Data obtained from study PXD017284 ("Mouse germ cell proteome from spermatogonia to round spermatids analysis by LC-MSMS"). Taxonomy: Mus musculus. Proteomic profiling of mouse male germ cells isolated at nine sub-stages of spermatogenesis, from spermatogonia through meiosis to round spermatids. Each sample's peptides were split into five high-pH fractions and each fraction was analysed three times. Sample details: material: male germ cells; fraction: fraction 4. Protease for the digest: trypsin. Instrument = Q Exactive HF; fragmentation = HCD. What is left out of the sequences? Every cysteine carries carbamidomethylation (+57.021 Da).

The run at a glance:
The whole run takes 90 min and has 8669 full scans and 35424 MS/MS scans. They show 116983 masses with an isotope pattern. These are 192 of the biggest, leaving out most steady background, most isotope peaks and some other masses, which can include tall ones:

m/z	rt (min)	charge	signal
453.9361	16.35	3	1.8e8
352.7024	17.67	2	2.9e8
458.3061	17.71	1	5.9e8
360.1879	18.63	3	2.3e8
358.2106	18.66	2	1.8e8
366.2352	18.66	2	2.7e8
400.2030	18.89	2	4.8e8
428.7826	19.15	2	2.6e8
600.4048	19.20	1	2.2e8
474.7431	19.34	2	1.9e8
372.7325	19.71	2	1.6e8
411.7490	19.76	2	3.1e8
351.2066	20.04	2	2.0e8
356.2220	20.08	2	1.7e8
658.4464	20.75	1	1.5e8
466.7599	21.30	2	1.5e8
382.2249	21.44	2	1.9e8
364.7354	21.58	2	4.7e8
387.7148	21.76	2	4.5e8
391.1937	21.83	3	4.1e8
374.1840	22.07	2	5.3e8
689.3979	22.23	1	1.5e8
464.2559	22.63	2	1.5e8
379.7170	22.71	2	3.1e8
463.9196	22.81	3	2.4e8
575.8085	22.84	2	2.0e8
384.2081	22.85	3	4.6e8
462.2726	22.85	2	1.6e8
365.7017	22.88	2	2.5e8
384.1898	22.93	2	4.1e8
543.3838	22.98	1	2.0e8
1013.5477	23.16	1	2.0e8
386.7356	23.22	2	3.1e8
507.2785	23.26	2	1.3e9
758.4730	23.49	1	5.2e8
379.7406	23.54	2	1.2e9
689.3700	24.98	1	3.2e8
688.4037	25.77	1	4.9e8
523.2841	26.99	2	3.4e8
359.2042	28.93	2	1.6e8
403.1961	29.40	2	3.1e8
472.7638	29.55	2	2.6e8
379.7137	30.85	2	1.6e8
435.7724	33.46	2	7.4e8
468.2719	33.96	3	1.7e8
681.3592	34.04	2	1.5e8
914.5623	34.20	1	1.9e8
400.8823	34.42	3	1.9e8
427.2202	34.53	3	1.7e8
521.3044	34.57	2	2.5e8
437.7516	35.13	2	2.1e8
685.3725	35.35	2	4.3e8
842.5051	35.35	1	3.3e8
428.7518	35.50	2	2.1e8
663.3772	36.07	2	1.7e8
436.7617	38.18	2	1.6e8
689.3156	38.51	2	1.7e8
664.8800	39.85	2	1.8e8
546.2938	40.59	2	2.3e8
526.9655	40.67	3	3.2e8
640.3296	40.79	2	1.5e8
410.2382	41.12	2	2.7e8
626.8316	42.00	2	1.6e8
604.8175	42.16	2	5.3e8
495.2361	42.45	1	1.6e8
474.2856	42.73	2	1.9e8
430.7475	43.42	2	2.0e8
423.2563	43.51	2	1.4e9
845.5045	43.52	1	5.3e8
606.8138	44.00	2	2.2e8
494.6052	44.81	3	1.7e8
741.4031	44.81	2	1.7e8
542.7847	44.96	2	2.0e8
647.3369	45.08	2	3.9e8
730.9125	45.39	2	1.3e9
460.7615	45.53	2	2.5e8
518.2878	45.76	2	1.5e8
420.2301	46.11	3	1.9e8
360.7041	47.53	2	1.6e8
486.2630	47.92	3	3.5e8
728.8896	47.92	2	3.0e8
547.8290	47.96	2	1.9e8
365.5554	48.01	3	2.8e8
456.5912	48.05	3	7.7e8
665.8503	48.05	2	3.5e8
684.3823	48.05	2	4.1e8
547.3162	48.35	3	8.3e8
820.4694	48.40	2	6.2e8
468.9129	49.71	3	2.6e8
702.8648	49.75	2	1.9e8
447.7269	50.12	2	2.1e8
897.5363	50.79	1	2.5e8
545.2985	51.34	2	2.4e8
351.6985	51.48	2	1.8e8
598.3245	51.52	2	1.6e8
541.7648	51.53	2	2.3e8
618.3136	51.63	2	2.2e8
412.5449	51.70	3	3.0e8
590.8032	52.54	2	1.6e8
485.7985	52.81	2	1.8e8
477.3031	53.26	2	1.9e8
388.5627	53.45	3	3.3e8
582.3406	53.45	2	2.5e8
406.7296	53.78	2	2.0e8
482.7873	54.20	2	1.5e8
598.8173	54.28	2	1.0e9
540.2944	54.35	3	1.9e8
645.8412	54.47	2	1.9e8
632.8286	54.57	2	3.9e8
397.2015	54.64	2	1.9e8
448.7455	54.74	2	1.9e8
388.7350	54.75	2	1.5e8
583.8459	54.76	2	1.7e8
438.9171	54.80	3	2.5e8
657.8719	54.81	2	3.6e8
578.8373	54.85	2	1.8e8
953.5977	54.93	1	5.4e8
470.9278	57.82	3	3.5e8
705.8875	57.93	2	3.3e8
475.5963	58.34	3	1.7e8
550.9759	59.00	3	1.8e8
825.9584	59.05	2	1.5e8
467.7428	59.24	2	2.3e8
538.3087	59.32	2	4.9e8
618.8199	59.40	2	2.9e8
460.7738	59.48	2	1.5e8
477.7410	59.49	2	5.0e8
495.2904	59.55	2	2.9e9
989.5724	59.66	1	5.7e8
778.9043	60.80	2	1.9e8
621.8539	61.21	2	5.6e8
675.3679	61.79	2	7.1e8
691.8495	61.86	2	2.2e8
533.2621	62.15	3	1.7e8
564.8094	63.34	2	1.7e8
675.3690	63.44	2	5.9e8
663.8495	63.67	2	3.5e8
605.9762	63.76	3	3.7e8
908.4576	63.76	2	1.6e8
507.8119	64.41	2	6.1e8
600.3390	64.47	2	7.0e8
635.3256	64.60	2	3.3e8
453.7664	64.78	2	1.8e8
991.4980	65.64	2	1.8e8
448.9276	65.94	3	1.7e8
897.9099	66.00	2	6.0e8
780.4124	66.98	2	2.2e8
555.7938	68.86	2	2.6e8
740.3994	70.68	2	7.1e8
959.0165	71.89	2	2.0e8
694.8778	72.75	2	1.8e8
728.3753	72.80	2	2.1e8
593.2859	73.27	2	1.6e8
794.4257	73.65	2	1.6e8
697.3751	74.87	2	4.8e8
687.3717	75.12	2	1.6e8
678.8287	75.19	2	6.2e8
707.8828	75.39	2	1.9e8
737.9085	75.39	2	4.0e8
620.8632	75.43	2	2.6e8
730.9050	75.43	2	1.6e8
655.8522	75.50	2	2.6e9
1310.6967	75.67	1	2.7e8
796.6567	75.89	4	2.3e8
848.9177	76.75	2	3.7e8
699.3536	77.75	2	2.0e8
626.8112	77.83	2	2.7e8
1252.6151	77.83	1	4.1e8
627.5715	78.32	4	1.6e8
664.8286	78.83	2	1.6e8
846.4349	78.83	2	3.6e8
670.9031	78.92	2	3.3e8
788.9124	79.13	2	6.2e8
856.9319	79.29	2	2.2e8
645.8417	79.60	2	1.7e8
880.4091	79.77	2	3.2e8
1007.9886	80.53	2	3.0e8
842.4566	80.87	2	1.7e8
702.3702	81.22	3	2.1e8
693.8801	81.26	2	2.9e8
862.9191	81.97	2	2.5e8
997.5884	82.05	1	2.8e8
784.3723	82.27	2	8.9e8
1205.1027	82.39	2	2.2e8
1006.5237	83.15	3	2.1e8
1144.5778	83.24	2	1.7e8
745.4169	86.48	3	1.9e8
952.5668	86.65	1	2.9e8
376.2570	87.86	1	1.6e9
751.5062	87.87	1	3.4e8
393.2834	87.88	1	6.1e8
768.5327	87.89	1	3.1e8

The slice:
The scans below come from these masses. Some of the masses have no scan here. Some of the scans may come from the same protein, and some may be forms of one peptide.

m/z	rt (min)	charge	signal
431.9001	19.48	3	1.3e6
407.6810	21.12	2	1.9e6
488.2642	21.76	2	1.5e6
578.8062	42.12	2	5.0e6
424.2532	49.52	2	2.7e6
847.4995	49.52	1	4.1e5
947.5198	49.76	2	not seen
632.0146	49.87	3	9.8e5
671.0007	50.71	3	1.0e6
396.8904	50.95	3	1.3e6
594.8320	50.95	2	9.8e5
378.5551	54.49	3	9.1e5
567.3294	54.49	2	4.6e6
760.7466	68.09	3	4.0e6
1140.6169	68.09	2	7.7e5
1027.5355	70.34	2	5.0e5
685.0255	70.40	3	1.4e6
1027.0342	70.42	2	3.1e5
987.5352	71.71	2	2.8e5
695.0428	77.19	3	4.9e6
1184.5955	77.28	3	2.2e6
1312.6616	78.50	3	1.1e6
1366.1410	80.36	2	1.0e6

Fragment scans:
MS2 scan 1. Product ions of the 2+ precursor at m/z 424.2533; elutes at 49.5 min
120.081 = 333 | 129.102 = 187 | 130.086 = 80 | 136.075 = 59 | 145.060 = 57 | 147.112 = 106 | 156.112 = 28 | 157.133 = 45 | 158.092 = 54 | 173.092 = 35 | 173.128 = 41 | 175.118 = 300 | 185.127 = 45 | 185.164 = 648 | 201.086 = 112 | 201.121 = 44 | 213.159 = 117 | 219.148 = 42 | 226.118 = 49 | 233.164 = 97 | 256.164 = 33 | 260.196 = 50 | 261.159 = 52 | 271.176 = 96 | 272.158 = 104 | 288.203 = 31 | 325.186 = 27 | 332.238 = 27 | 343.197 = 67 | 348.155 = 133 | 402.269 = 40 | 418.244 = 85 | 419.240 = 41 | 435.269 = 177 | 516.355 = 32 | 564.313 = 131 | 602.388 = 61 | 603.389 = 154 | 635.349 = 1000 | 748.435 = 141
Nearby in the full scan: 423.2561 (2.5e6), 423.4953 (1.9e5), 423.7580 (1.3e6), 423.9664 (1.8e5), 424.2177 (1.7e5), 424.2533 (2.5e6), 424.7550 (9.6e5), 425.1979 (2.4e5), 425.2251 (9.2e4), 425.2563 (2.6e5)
Assigned peaks: y5 at 635.35 | a2 at 185.16 | imm F at 120.08 | y1 at 175.12 | y3 at 435.27 | y6 at 748.44 | internal-AEF at 348.16 | y4 at 564.31 | b2 at 213.16 | internal-AE at 201.09 | internal-FI-CO at 233.16 | y2-NH3 at 271.18 | y3-NH3 at 418.24 | y1-NH3 at 158.09 | internal-FI at 261.16 | internal-IA at 185.13 | internal-IA-CO at 157.13 | internal-AE-CO at 173.09 | y2 at 288.20
Peptide: VIAEFIR
Probability: 99%

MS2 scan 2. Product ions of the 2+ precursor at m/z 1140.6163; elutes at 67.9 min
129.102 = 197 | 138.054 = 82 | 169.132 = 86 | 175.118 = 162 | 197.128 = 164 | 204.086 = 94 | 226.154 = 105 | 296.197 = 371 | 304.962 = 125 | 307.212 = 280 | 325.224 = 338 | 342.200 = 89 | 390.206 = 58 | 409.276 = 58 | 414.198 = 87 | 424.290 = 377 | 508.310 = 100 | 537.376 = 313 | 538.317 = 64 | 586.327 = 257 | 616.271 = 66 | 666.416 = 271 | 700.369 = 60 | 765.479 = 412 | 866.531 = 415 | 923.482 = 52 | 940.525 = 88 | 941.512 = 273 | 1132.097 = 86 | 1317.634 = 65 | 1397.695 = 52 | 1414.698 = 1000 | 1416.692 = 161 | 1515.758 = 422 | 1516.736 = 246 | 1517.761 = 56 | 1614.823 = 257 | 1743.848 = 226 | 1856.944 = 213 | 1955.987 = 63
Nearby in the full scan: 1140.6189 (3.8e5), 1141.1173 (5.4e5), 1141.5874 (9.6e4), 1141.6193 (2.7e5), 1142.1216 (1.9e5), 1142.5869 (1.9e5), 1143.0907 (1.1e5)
Assigned peaks: y13 at 1414.70 | y14 at 1515.76 | b8 at 866.53 | b7 at 765.48 | b4 at 424.29 | internal-PVV at 296.20 | b3 at 325.22 | b5 at 537.38 | b3-H2O at 307.21 | y8 at 941.51 | b6 at 666.42 | y15 at 1614.82 | y5 at 586.33 | y16 at 1743.85 | y17 at 1856.94 | internal-PV at 197.13 | y1 at 175.12 | b2 at 226.15 | internal-VLE at 342.20 | internal-PV-CO at 169.13 | prec-NH3 2+ at 1132.10 | y12 at 1317.63 | internal-PVVLE at 538.32 | y18 at 1955.99 | y6 at 700.37 | y3 at 390.21 | internal-PVVL at 409.28 | y13-NH3 at 1397.70
Peptide: KPVVLEVTPGGFDQINPVTNR
Probability: 99%

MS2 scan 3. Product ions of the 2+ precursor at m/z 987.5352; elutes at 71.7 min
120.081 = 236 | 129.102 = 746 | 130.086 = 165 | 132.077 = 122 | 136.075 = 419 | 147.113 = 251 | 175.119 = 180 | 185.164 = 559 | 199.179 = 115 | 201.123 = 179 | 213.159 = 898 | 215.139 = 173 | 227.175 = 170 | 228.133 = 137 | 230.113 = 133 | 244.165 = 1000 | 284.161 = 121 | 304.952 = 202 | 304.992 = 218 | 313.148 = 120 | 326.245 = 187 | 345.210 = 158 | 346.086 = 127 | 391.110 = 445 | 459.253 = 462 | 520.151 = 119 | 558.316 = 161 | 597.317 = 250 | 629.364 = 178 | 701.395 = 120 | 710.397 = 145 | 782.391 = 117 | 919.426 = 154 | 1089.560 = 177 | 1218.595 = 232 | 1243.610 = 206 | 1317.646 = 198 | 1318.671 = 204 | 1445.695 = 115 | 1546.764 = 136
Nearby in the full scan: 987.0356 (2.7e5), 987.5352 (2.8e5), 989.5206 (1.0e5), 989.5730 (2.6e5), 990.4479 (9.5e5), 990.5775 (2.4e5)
Assigned peaks: y2 at 244.17 | b2 at 213.16 | y1-H2O at 129.10 | a2 at 185.16 | y4 at 459.25 | y1 at 147.11 | imm F at 120.08 | y11 at 1218.60 | y12 at 1317.65 | b3 at 326.25 | y6 at 629.36 | y10 at 1089.56 | internal-LT at 215.14 | internal-LL at 227.18 | y1-NH3 at 130.09 | y5 at 558.32 | y3 at 345.21 | internal-QV at 228.13 | y14 at 1546.76 | internal-TQ at 230.11 | internal-NTP at 313.15 | internal-LL-CO at 199.18
Peptide: VLLTTQVENQFAAVNTPK picked at isotope +1
Probability: 99%

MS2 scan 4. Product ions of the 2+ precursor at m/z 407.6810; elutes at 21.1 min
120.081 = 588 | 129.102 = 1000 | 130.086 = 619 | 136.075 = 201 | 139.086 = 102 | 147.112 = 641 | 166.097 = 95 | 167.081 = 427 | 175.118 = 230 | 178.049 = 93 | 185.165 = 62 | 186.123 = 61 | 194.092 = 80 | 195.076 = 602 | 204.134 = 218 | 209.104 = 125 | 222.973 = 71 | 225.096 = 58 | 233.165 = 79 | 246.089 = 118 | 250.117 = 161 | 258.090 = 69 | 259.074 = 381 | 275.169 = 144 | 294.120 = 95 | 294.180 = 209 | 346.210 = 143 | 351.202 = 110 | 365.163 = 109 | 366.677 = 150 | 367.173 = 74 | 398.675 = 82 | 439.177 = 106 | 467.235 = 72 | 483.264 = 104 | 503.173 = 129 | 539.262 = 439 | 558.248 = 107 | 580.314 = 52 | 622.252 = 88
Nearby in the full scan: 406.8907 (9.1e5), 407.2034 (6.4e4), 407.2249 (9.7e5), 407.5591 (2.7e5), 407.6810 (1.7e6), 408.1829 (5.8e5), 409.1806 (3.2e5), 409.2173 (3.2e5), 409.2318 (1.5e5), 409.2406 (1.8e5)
Assigned peaks: y1-H2O at 129.10 | y1 at 147.11 | y1-NH3 at 130.09 | imm F at 120.08 | y5 at 539.26 | b2-NH3 at 259.07 | y2 at 294.18 | b5-H2O at 503.17 | internal-MGG at 246.09 | y3 at 351.20 | prec-H2O 2+ at 398.68 | b2-H2O at 258.09
Peptide: QM(ox)MGGFK
Probability: 99%

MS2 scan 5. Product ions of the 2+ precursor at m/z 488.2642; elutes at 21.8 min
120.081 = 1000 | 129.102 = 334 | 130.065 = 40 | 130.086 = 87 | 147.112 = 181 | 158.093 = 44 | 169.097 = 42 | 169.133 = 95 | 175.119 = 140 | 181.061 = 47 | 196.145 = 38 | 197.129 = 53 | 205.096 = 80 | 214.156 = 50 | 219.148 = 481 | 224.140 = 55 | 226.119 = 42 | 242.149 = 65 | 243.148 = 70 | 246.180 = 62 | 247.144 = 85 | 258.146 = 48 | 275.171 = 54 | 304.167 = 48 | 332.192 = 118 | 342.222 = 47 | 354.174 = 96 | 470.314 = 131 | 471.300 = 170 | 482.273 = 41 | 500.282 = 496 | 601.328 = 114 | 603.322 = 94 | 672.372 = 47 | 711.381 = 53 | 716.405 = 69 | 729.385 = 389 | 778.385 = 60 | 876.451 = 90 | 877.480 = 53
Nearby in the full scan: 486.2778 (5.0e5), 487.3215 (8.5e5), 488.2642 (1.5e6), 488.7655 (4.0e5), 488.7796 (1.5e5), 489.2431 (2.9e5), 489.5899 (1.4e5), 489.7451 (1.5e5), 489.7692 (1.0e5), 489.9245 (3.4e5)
Assigned peaks: imm F at 120.08 | y5 at 500.28 | a2 at 219.15 | y8 at 729.39 | y1-H2O at 129.10 | y1 at 147.11 | y3 at 332.19 | y6 at 601.33 | internal-PAGQ at 354.17 | y9 at 876.45 | y1-NH3 at 130.09 | b2 at 247.14 | internal-FG at 205.10 | y2 at 275.17 | y8-H2O at 711.38 | b3 at 304.17 | y2-NH3 at 258.15 | y7 at 672.37 | internal-PA at 169.10 | internal-PAG at 226.12
Peptide: VFGATPAGQK
Probability: 99%

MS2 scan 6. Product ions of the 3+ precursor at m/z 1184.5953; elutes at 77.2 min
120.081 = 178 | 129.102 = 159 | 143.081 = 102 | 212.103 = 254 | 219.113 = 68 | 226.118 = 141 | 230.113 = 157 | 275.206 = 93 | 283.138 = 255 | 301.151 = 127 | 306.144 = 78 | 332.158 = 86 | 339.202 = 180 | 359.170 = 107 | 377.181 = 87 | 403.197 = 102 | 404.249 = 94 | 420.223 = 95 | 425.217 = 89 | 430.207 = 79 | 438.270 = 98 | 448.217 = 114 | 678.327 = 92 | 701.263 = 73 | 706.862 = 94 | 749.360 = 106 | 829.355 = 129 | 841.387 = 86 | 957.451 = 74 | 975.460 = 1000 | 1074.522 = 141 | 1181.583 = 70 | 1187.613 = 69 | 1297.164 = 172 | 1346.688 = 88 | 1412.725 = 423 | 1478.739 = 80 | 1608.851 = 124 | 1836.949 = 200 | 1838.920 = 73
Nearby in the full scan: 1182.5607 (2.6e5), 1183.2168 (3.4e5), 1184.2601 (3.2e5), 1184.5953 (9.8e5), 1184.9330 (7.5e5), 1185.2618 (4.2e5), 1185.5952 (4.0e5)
Assigned peaks: y8 at 975.46 | y12 at 1412.73 | b4-H2O at 283.14 | b3-H2O at 212.10 | y16 at 1836.95 | internal-PQL at 339.20 | imm F at 120.08 | y23 2+ at 1297.16 | y1-H2O at 129.10 | b3 at 230.11 | y9 at 1074.52 | internal-PQ at 226.12 | b4 at 301.15 | y14 at 1608.85 | b5 at 448.22 | y6 at 749.36 | b2 at 143.08 | internal-VPQL at 438.27 | a5 at 420.22 | y3 at 404.25 | y12 2+ at 706.86 | y2 at 275.21 | b7-H2O at 678.33 | internal-PMPV at 425.22 | y24 2+ at 1346.69 | internal-ASAF at 377.18 | b8-H2O at 841.39 | y26 2+ at 1478.74 | b5-H2O at 430.21 | internal-SAF at 306.14 | y8-H2O at 957.45 | internal-PETEDE at 701.26 | y10 at 1187.61 | internal-AF at 219.11
Peptide: AASAFFTYVSLNQEGKPMPVPQLVPETEDEKK picked at isotope +1
Probability: 99%

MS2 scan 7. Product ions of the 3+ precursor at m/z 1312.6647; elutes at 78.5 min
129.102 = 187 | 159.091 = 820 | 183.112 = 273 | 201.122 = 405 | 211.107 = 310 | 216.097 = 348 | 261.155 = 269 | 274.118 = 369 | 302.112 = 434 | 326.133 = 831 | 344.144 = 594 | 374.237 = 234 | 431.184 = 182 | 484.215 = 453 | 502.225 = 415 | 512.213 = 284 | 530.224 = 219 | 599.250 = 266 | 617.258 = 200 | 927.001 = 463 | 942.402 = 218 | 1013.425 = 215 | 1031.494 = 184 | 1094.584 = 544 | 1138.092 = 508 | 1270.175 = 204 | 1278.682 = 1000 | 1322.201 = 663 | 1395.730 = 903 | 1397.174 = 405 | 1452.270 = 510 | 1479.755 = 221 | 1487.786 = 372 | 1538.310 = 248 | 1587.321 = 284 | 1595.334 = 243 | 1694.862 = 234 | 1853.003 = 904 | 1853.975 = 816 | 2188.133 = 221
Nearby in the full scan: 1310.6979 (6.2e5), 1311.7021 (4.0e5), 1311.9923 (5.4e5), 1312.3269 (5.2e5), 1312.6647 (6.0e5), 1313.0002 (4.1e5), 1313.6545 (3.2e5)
Assigned peaks: y24 2+ at 1278.68 | y17 at 1853.00 | y26 2+ at 1395.73 | b3-H2O at 326.13 | imm W at 159.09 | y25 2+ at 1322.20 | b3 at 344.14 | y20 2+ at 1094.58 | y27 2+ at 1452.27 | y21 2+ at 1138.09 | y17 2+ at 927.00 | internal-DW at 302.11 | a4 at 502.23 | a2 at 201.12 | y28 2+ at 1487.79 | internal-WS at 274.12 | internal-SQ at 216.10 | b2-H2O at 211.11 | b4-H2O at 512.21 | y2 at 261.16 | b5-H2O at 599.25 | y29 2+ at 1538.31 | y30 2+ at 1595.33 | y3 at 374.24 | y20 at 2188.13 | b4 at 530.22 | b8-H2O at 942.40 | b9-H2O at 1013.43 | y24-NH3 2+ at 1270.18 | b5 at 617.26 | y1-H2O at 129.10 | internal-SQNT at 431.18
Peptide: EVDWSQNTAIFSPAISPTHPGEGLVLRPLCTADLNK picked at isotope +2
Probability: 90%

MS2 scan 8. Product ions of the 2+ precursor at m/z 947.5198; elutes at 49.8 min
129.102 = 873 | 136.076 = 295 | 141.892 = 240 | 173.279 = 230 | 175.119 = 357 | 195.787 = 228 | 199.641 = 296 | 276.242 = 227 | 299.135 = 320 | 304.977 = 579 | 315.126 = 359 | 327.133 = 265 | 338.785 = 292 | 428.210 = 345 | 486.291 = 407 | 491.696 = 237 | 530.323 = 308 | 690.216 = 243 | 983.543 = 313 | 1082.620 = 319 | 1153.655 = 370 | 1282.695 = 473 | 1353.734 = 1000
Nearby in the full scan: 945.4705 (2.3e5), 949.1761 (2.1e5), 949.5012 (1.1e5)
Assigned peaks: y13 at 1353.73 | y1-H2O at 129.10 | y12 at 1282.70 | y11 at 1153.66 | internal-GQE at 315.13 | b4 at 428.21 | y10 at 1082.62 | y9 at 983.54
Peptide: IGQEIAEAVTATNPRPVK
Probability: 90%

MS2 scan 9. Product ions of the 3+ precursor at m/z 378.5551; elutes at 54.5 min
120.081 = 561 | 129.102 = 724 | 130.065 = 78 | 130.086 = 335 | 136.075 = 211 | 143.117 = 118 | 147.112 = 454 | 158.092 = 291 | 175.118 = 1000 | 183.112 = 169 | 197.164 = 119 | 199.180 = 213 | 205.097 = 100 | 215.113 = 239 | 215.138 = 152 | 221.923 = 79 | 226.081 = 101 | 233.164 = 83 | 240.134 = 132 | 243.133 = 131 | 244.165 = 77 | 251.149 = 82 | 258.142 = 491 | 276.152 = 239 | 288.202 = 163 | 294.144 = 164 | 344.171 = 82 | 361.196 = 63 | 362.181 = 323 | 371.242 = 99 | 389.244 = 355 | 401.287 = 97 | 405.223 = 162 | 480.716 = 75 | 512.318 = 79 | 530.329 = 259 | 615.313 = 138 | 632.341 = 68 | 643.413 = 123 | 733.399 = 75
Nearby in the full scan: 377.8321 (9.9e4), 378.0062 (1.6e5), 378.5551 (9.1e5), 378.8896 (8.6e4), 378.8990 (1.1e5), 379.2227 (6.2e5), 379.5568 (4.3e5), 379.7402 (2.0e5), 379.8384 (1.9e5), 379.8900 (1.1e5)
Assigned peaks: y1-H2O at 129.10 | imm F at 120.08 | y2-H2O at 258.14 | y1 at 147.11 | y3 at 389.24 | y1-NH3 at 130.09 | y2 at 276.15 | b5-NH3 at 615.31 | b3-H2O at 371.24 | b5 at 632.34
Peptide: KFLENLLEK
Probability: 98%

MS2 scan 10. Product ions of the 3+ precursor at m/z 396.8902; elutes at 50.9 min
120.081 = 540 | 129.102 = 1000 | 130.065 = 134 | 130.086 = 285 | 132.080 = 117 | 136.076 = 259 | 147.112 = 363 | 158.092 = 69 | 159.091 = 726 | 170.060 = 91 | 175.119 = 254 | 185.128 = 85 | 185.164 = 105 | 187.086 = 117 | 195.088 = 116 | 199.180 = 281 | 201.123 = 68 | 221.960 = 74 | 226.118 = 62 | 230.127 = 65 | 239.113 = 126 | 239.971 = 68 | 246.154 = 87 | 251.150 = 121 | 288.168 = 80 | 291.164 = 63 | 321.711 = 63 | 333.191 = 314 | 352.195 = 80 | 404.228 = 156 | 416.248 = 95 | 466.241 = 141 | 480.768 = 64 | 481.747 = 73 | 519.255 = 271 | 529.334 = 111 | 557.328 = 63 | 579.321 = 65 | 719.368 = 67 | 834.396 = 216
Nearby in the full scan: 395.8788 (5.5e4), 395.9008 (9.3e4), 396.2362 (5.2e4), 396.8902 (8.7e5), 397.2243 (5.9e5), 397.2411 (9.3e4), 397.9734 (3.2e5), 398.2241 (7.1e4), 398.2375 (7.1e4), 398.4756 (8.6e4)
Assigned peaks: y1-H2O at 129.10 | imm W at 159.09 | y1 at 147.11 | y2 at 333.19 | y1-NH3 at 130.09 | a2 at 199.18 | y4 at 519.26 | y7 at 834.40 | y3 at 404.23 | a5 at 529.33 | y8 2+ at 481.75 | y6 at 719.37 | b5 at 557.33
Peptide: LLKDSLDAWK
Probability: 99%

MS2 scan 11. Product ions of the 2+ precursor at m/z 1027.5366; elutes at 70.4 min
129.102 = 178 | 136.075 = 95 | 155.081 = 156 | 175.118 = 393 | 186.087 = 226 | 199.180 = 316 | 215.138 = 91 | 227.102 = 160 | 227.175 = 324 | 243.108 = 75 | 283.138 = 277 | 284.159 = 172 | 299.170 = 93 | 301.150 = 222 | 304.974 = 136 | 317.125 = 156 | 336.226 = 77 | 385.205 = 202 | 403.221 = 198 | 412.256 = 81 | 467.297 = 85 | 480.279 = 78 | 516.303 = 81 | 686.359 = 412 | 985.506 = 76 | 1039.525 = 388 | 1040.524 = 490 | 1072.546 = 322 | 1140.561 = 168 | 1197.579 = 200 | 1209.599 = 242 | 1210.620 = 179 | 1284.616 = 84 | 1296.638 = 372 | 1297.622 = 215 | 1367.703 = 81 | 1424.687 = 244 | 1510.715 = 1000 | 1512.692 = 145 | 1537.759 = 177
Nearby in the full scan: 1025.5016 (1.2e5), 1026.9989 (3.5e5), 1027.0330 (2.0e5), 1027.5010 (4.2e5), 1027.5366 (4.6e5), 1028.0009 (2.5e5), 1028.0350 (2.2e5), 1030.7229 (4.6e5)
Assigned peaks: y5 at 686.36 | y1 at 175.12 | y11 at 1296.64 | y9 at 1072.55 | y12 at 1424.69 | y10 at 1209.60 | b4-H2O at 385.21 | b4 at 403.22 | y13 at 1537.76 | b3-H2O at 284.16 | b2 at 215.14 | b13 at 1367.70 | b5 at 516.30 | y8 at 985.51
Peptide: LTSTLLQSHSGIEPWLDR picked at isotope +1
Probability: 99%

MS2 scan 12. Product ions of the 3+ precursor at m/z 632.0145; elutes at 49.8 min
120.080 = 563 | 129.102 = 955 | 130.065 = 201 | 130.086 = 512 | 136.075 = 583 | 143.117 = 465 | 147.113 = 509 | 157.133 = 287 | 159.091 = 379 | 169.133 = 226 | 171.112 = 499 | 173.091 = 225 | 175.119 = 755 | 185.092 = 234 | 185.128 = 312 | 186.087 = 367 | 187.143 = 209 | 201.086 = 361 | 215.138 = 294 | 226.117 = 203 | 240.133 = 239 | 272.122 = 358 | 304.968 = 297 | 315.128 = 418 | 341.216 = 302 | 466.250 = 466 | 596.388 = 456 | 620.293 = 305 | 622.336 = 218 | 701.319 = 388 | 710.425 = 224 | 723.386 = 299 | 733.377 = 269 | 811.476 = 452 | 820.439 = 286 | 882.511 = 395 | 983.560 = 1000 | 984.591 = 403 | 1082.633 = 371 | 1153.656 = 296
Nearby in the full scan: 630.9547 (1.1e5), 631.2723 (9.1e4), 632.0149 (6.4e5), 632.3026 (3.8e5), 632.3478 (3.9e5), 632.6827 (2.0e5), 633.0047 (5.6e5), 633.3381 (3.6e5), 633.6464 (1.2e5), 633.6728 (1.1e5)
Same neutral mass as scan 8, in a different charge state and at about the same time. The peaks in common include scan 8's y9, y10 and y11.
Assigned peaks: y9 at 983.56 | y1-H2O at 129.10 | y1-NH3 at 130.09 | y1 at 147.11 | b2 at 171.11 | a2 at 143.12 | y5 at 596.39 | y7 at 811.48 | internal-GQE at 315.13 | y8 at 882.51 | y10 at 1082.63 | internal-AEA at 272.12 | y11 at 1153.66 | y6 at 710.43
Peptide: IGQEIAEAVTATNPRPVK
Probability: 99%
Looks chimeric with: APVHFVEPLSPTGVPGHR (3+), giving y1 at 175.12 | y4 at 466.25 | y6 at 622.34 | y7 at 723.39 | y8 at 820.44

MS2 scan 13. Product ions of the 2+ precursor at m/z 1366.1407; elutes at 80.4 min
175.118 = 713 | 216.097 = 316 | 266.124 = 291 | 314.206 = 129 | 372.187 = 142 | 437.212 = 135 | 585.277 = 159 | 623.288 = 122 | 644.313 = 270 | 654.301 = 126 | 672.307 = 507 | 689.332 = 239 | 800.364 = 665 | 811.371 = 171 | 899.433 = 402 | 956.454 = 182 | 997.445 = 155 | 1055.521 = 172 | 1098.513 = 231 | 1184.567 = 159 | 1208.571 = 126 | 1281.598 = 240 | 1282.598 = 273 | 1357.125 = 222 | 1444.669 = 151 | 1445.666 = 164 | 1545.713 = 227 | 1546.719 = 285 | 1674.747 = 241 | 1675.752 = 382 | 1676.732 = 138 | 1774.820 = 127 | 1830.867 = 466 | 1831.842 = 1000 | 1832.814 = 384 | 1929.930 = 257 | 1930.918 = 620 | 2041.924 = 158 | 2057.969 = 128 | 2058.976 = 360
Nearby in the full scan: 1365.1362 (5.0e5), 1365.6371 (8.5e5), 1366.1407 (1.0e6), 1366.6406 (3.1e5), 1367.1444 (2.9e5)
Assigned peaks: y1 at 175.12 | b7 at 800.36 | b6 at 672.31 | b8 at 899.43 | y14 iso1 at 1675.75 | y18 iso1 at 2058.98 | b2 at 216.10 | internal-HQ at 266.12 | y13 iso1 at 1546.72 | y11 iso1 at 1282.60 | a6 at 644.31 | y14 at 1674.75 | y11 at 1281.60 | y13 at 1545.71 | b9 at 956.45 | b10 at 1055.52 | y6 at 811.37 | y12 iso1 at 1445.67 | b11 at 1184.57 | y7 at 997.45 | y12 at 1444.67 | b4 at 372.19 | y3 at 437.21 | y18 at 2057.97 | b6-H2O at 654.30 | y4 at 623.29
Peptide: SQVGYHQVGVETYGGGIWSTWFDR picked at isotope +2
Probability: 99%

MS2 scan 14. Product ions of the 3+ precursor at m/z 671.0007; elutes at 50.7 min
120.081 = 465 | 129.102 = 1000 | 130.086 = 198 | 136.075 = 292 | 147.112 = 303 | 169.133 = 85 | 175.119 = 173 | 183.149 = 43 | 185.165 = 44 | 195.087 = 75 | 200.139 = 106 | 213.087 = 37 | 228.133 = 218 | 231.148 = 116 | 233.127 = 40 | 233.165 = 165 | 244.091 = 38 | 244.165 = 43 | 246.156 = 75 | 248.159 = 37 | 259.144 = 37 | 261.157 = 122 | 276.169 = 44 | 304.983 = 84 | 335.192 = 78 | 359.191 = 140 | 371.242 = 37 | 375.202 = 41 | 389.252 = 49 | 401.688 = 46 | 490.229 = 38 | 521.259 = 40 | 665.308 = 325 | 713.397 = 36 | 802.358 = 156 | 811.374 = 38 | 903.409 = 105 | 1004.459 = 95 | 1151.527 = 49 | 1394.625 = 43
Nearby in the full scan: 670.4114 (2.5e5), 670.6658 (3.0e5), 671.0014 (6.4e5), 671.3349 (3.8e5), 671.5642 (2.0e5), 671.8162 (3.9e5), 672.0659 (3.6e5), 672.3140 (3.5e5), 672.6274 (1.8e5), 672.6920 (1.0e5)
Assigned peaks: y1-H2O at 129.10 | imm F at 120.08 | y7 at 665.31 | y1 at 147.11 | internal-IN at 228.13 | y1-NH3 at 130.09 | internal-FI-CO at 233.17 | y8 at 802.36 | internal-FI at 261.16 | internal-IN-CO at 200.14 | y9 at 903.41 | y10 at 1004.46 | y3 at 335.19 | internal-HG at 195.09 | y11 at 1151.53 | b3 at 389.25 | y8 2+ at 401.69 | b2 at 276.17 | y13 at 1394.63 | internal-FIN at 375.20 | y5 at 521.26 | y15 2+ at 811.37 | internal-NE at 244.09 | b3-H2O at 371.24 | y2 at 248.16 | b2-NH3 at 259.14 | b6-NH3 at 713.40
Peptide: KFINLNEFTTHGSGESTK picked at isotope +1
Probability: 99%

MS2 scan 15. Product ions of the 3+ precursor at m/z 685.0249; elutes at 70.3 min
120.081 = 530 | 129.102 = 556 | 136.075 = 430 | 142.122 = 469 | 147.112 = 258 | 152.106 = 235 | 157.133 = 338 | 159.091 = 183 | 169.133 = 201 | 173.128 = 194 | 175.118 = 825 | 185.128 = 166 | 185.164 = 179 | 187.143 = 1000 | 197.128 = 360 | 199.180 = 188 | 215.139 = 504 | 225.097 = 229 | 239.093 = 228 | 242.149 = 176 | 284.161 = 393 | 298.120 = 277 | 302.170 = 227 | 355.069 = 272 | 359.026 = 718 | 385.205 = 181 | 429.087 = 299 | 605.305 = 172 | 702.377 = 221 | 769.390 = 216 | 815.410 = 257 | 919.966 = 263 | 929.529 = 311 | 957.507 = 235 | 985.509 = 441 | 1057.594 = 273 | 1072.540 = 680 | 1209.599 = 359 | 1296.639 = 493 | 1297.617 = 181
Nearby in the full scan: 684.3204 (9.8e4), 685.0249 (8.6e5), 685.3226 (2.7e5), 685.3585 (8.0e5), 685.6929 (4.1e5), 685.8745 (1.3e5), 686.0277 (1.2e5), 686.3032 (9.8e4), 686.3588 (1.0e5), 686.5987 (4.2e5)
Assigned peaks: a2 at 187.14 | y1 at 175.12 | y9 at 1072.54 | b2 at 215.14 | y11 at 1296.64 | y8 at 985.51 | b3-H2O at 284.16 | b2-H2O at 197.13 | y10 at 1209.60 | y16 2+ at 919.97 | y6 at 815.41 | internal-SH at 225.10 | b3 at 302.17 | y13 2+ at 769.39 | imm W at 159.09 | b4-H2O at 385.21 | internal-LQ at 242.15 | y10 2+ at 605.31
Peptide: LTSTLLQSHSGIEPWLDR
Probability: 99%

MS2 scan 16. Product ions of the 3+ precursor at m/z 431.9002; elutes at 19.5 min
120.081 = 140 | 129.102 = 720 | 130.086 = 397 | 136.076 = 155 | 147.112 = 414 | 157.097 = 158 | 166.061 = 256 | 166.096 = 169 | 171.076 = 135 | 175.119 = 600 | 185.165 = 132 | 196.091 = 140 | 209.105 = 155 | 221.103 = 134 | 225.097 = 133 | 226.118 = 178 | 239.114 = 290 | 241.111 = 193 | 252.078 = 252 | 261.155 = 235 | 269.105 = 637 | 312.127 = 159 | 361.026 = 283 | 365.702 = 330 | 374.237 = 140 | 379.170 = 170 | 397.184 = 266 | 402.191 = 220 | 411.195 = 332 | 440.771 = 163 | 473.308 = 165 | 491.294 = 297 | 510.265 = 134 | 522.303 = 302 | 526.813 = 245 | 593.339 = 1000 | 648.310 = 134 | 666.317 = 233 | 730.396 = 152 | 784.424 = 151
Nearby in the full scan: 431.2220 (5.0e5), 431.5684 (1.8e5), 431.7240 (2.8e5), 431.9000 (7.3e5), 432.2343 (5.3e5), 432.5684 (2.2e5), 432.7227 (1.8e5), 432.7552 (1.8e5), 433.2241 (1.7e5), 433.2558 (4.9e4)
Assigned peaks: y5-NH3 at 593.34 | y1-H2O at 129.10 | y1 at 147.11 | y1-NH3 at 130.09 | b8 2+ at 411.20 | b2 at 239.11 | b4 at 397.18 | y2 at 261.16 | b7-H2O at 666.32 | b8-H2O 2+ at 402.19 | b4-H2O at 379.17 | y4 at 473.31 | internal-SSH at 312.13 | y7 at 784.42 | y3 at 374.24 | b2-H2O at 221.10 | b5 at 510.27 | internal-SH at 225.10
Peptide: HTSALSSHVLNK
Probability: 99%

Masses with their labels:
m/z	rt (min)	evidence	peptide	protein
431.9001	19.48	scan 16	HTSALSSHVLNK	Rev3l
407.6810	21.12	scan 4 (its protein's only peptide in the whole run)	QM(ox)MGGFK	Pacsin2 (rests on one peptide)
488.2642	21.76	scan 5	VFGATPAGQK	Rev3l
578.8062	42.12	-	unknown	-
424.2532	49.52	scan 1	VIAEFIR	Atp7a
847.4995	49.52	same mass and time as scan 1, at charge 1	VIAEFIR	Atp7a
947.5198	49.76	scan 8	IGQEIAEAVTATNPRPVK	Rev3l
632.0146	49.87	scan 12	IGQEIAEAVTATNPRPVK	Rev3l
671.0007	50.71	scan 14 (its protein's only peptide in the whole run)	KFINLNEFTTHGSGESTK picked at isotope +1	Med24 (rests on one peptide)
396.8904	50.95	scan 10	LLKDSLDAWK	Dnajc13
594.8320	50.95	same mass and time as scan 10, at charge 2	LLKDSLDAWK	Dnajc13
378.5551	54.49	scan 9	KFLENLLEK	Dnajc13
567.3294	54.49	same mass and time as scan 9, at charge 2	KFLENLLEK	Dnajc13
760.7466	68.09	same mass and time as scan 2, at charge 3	KPVVLEVTPGGFDQINPVTNR	Dnajc13
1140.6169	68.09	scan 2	KPVVLEVTPGGFDQINPVTNR	Dnajc13
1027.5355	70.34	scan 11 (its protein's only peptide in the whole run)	LTSTLLQSHSGIEPWLDR picked at isotope +1	Dip2a (rests on one peptide)
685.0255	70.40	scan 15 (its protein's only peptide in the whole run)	LTSTLLQSHSGIEPWLDR	Dip2a (rests on one peptide)
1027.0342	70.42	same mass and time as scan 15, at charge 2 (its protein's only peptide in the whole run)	LTSTLLQSHSGIEPWLDR	Dip2a (rests on one peptide)
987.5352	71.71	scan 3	VLLTTQVENQFAAVNTPK picked at isotope +1	Rev3l
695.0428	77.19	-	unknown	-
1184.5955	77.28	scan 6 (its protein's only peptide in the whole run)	AASAFFTYVSLNQEGKPMPVPQLVPETEDEKK picked at isotope +1	Acot7 (rests on one peptide)
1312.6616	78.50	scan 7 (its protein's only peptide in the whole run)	EVDWSQNTAIFSPAISPTHPGEGLVLRPLCTADLNK picked at isotope +2	Gnpnat1 (rests on one peptide)
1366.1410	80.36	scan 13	SQVGYHQVGVETYGGGIWSTWFDR picked at isotope +2	Dnpep

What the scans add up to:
- Scans 2, 9 and 10: 3 peptides of DnaJ heat shock protein family (Hsp40) member C13 (Dnajc13, D4AFX7). These scans cover residues 126-146, 506-514 and 1283-1292 of its 2248 residues.
- Scans 3, 5, 8, 12 and 16: 4 peptides of DNA polymerase zeta catalytic subunit (Rev3l, Q61493). These scans cover residues 40-49, 581-592, 2236-2253 and 2792-2809 of its 3122 residues.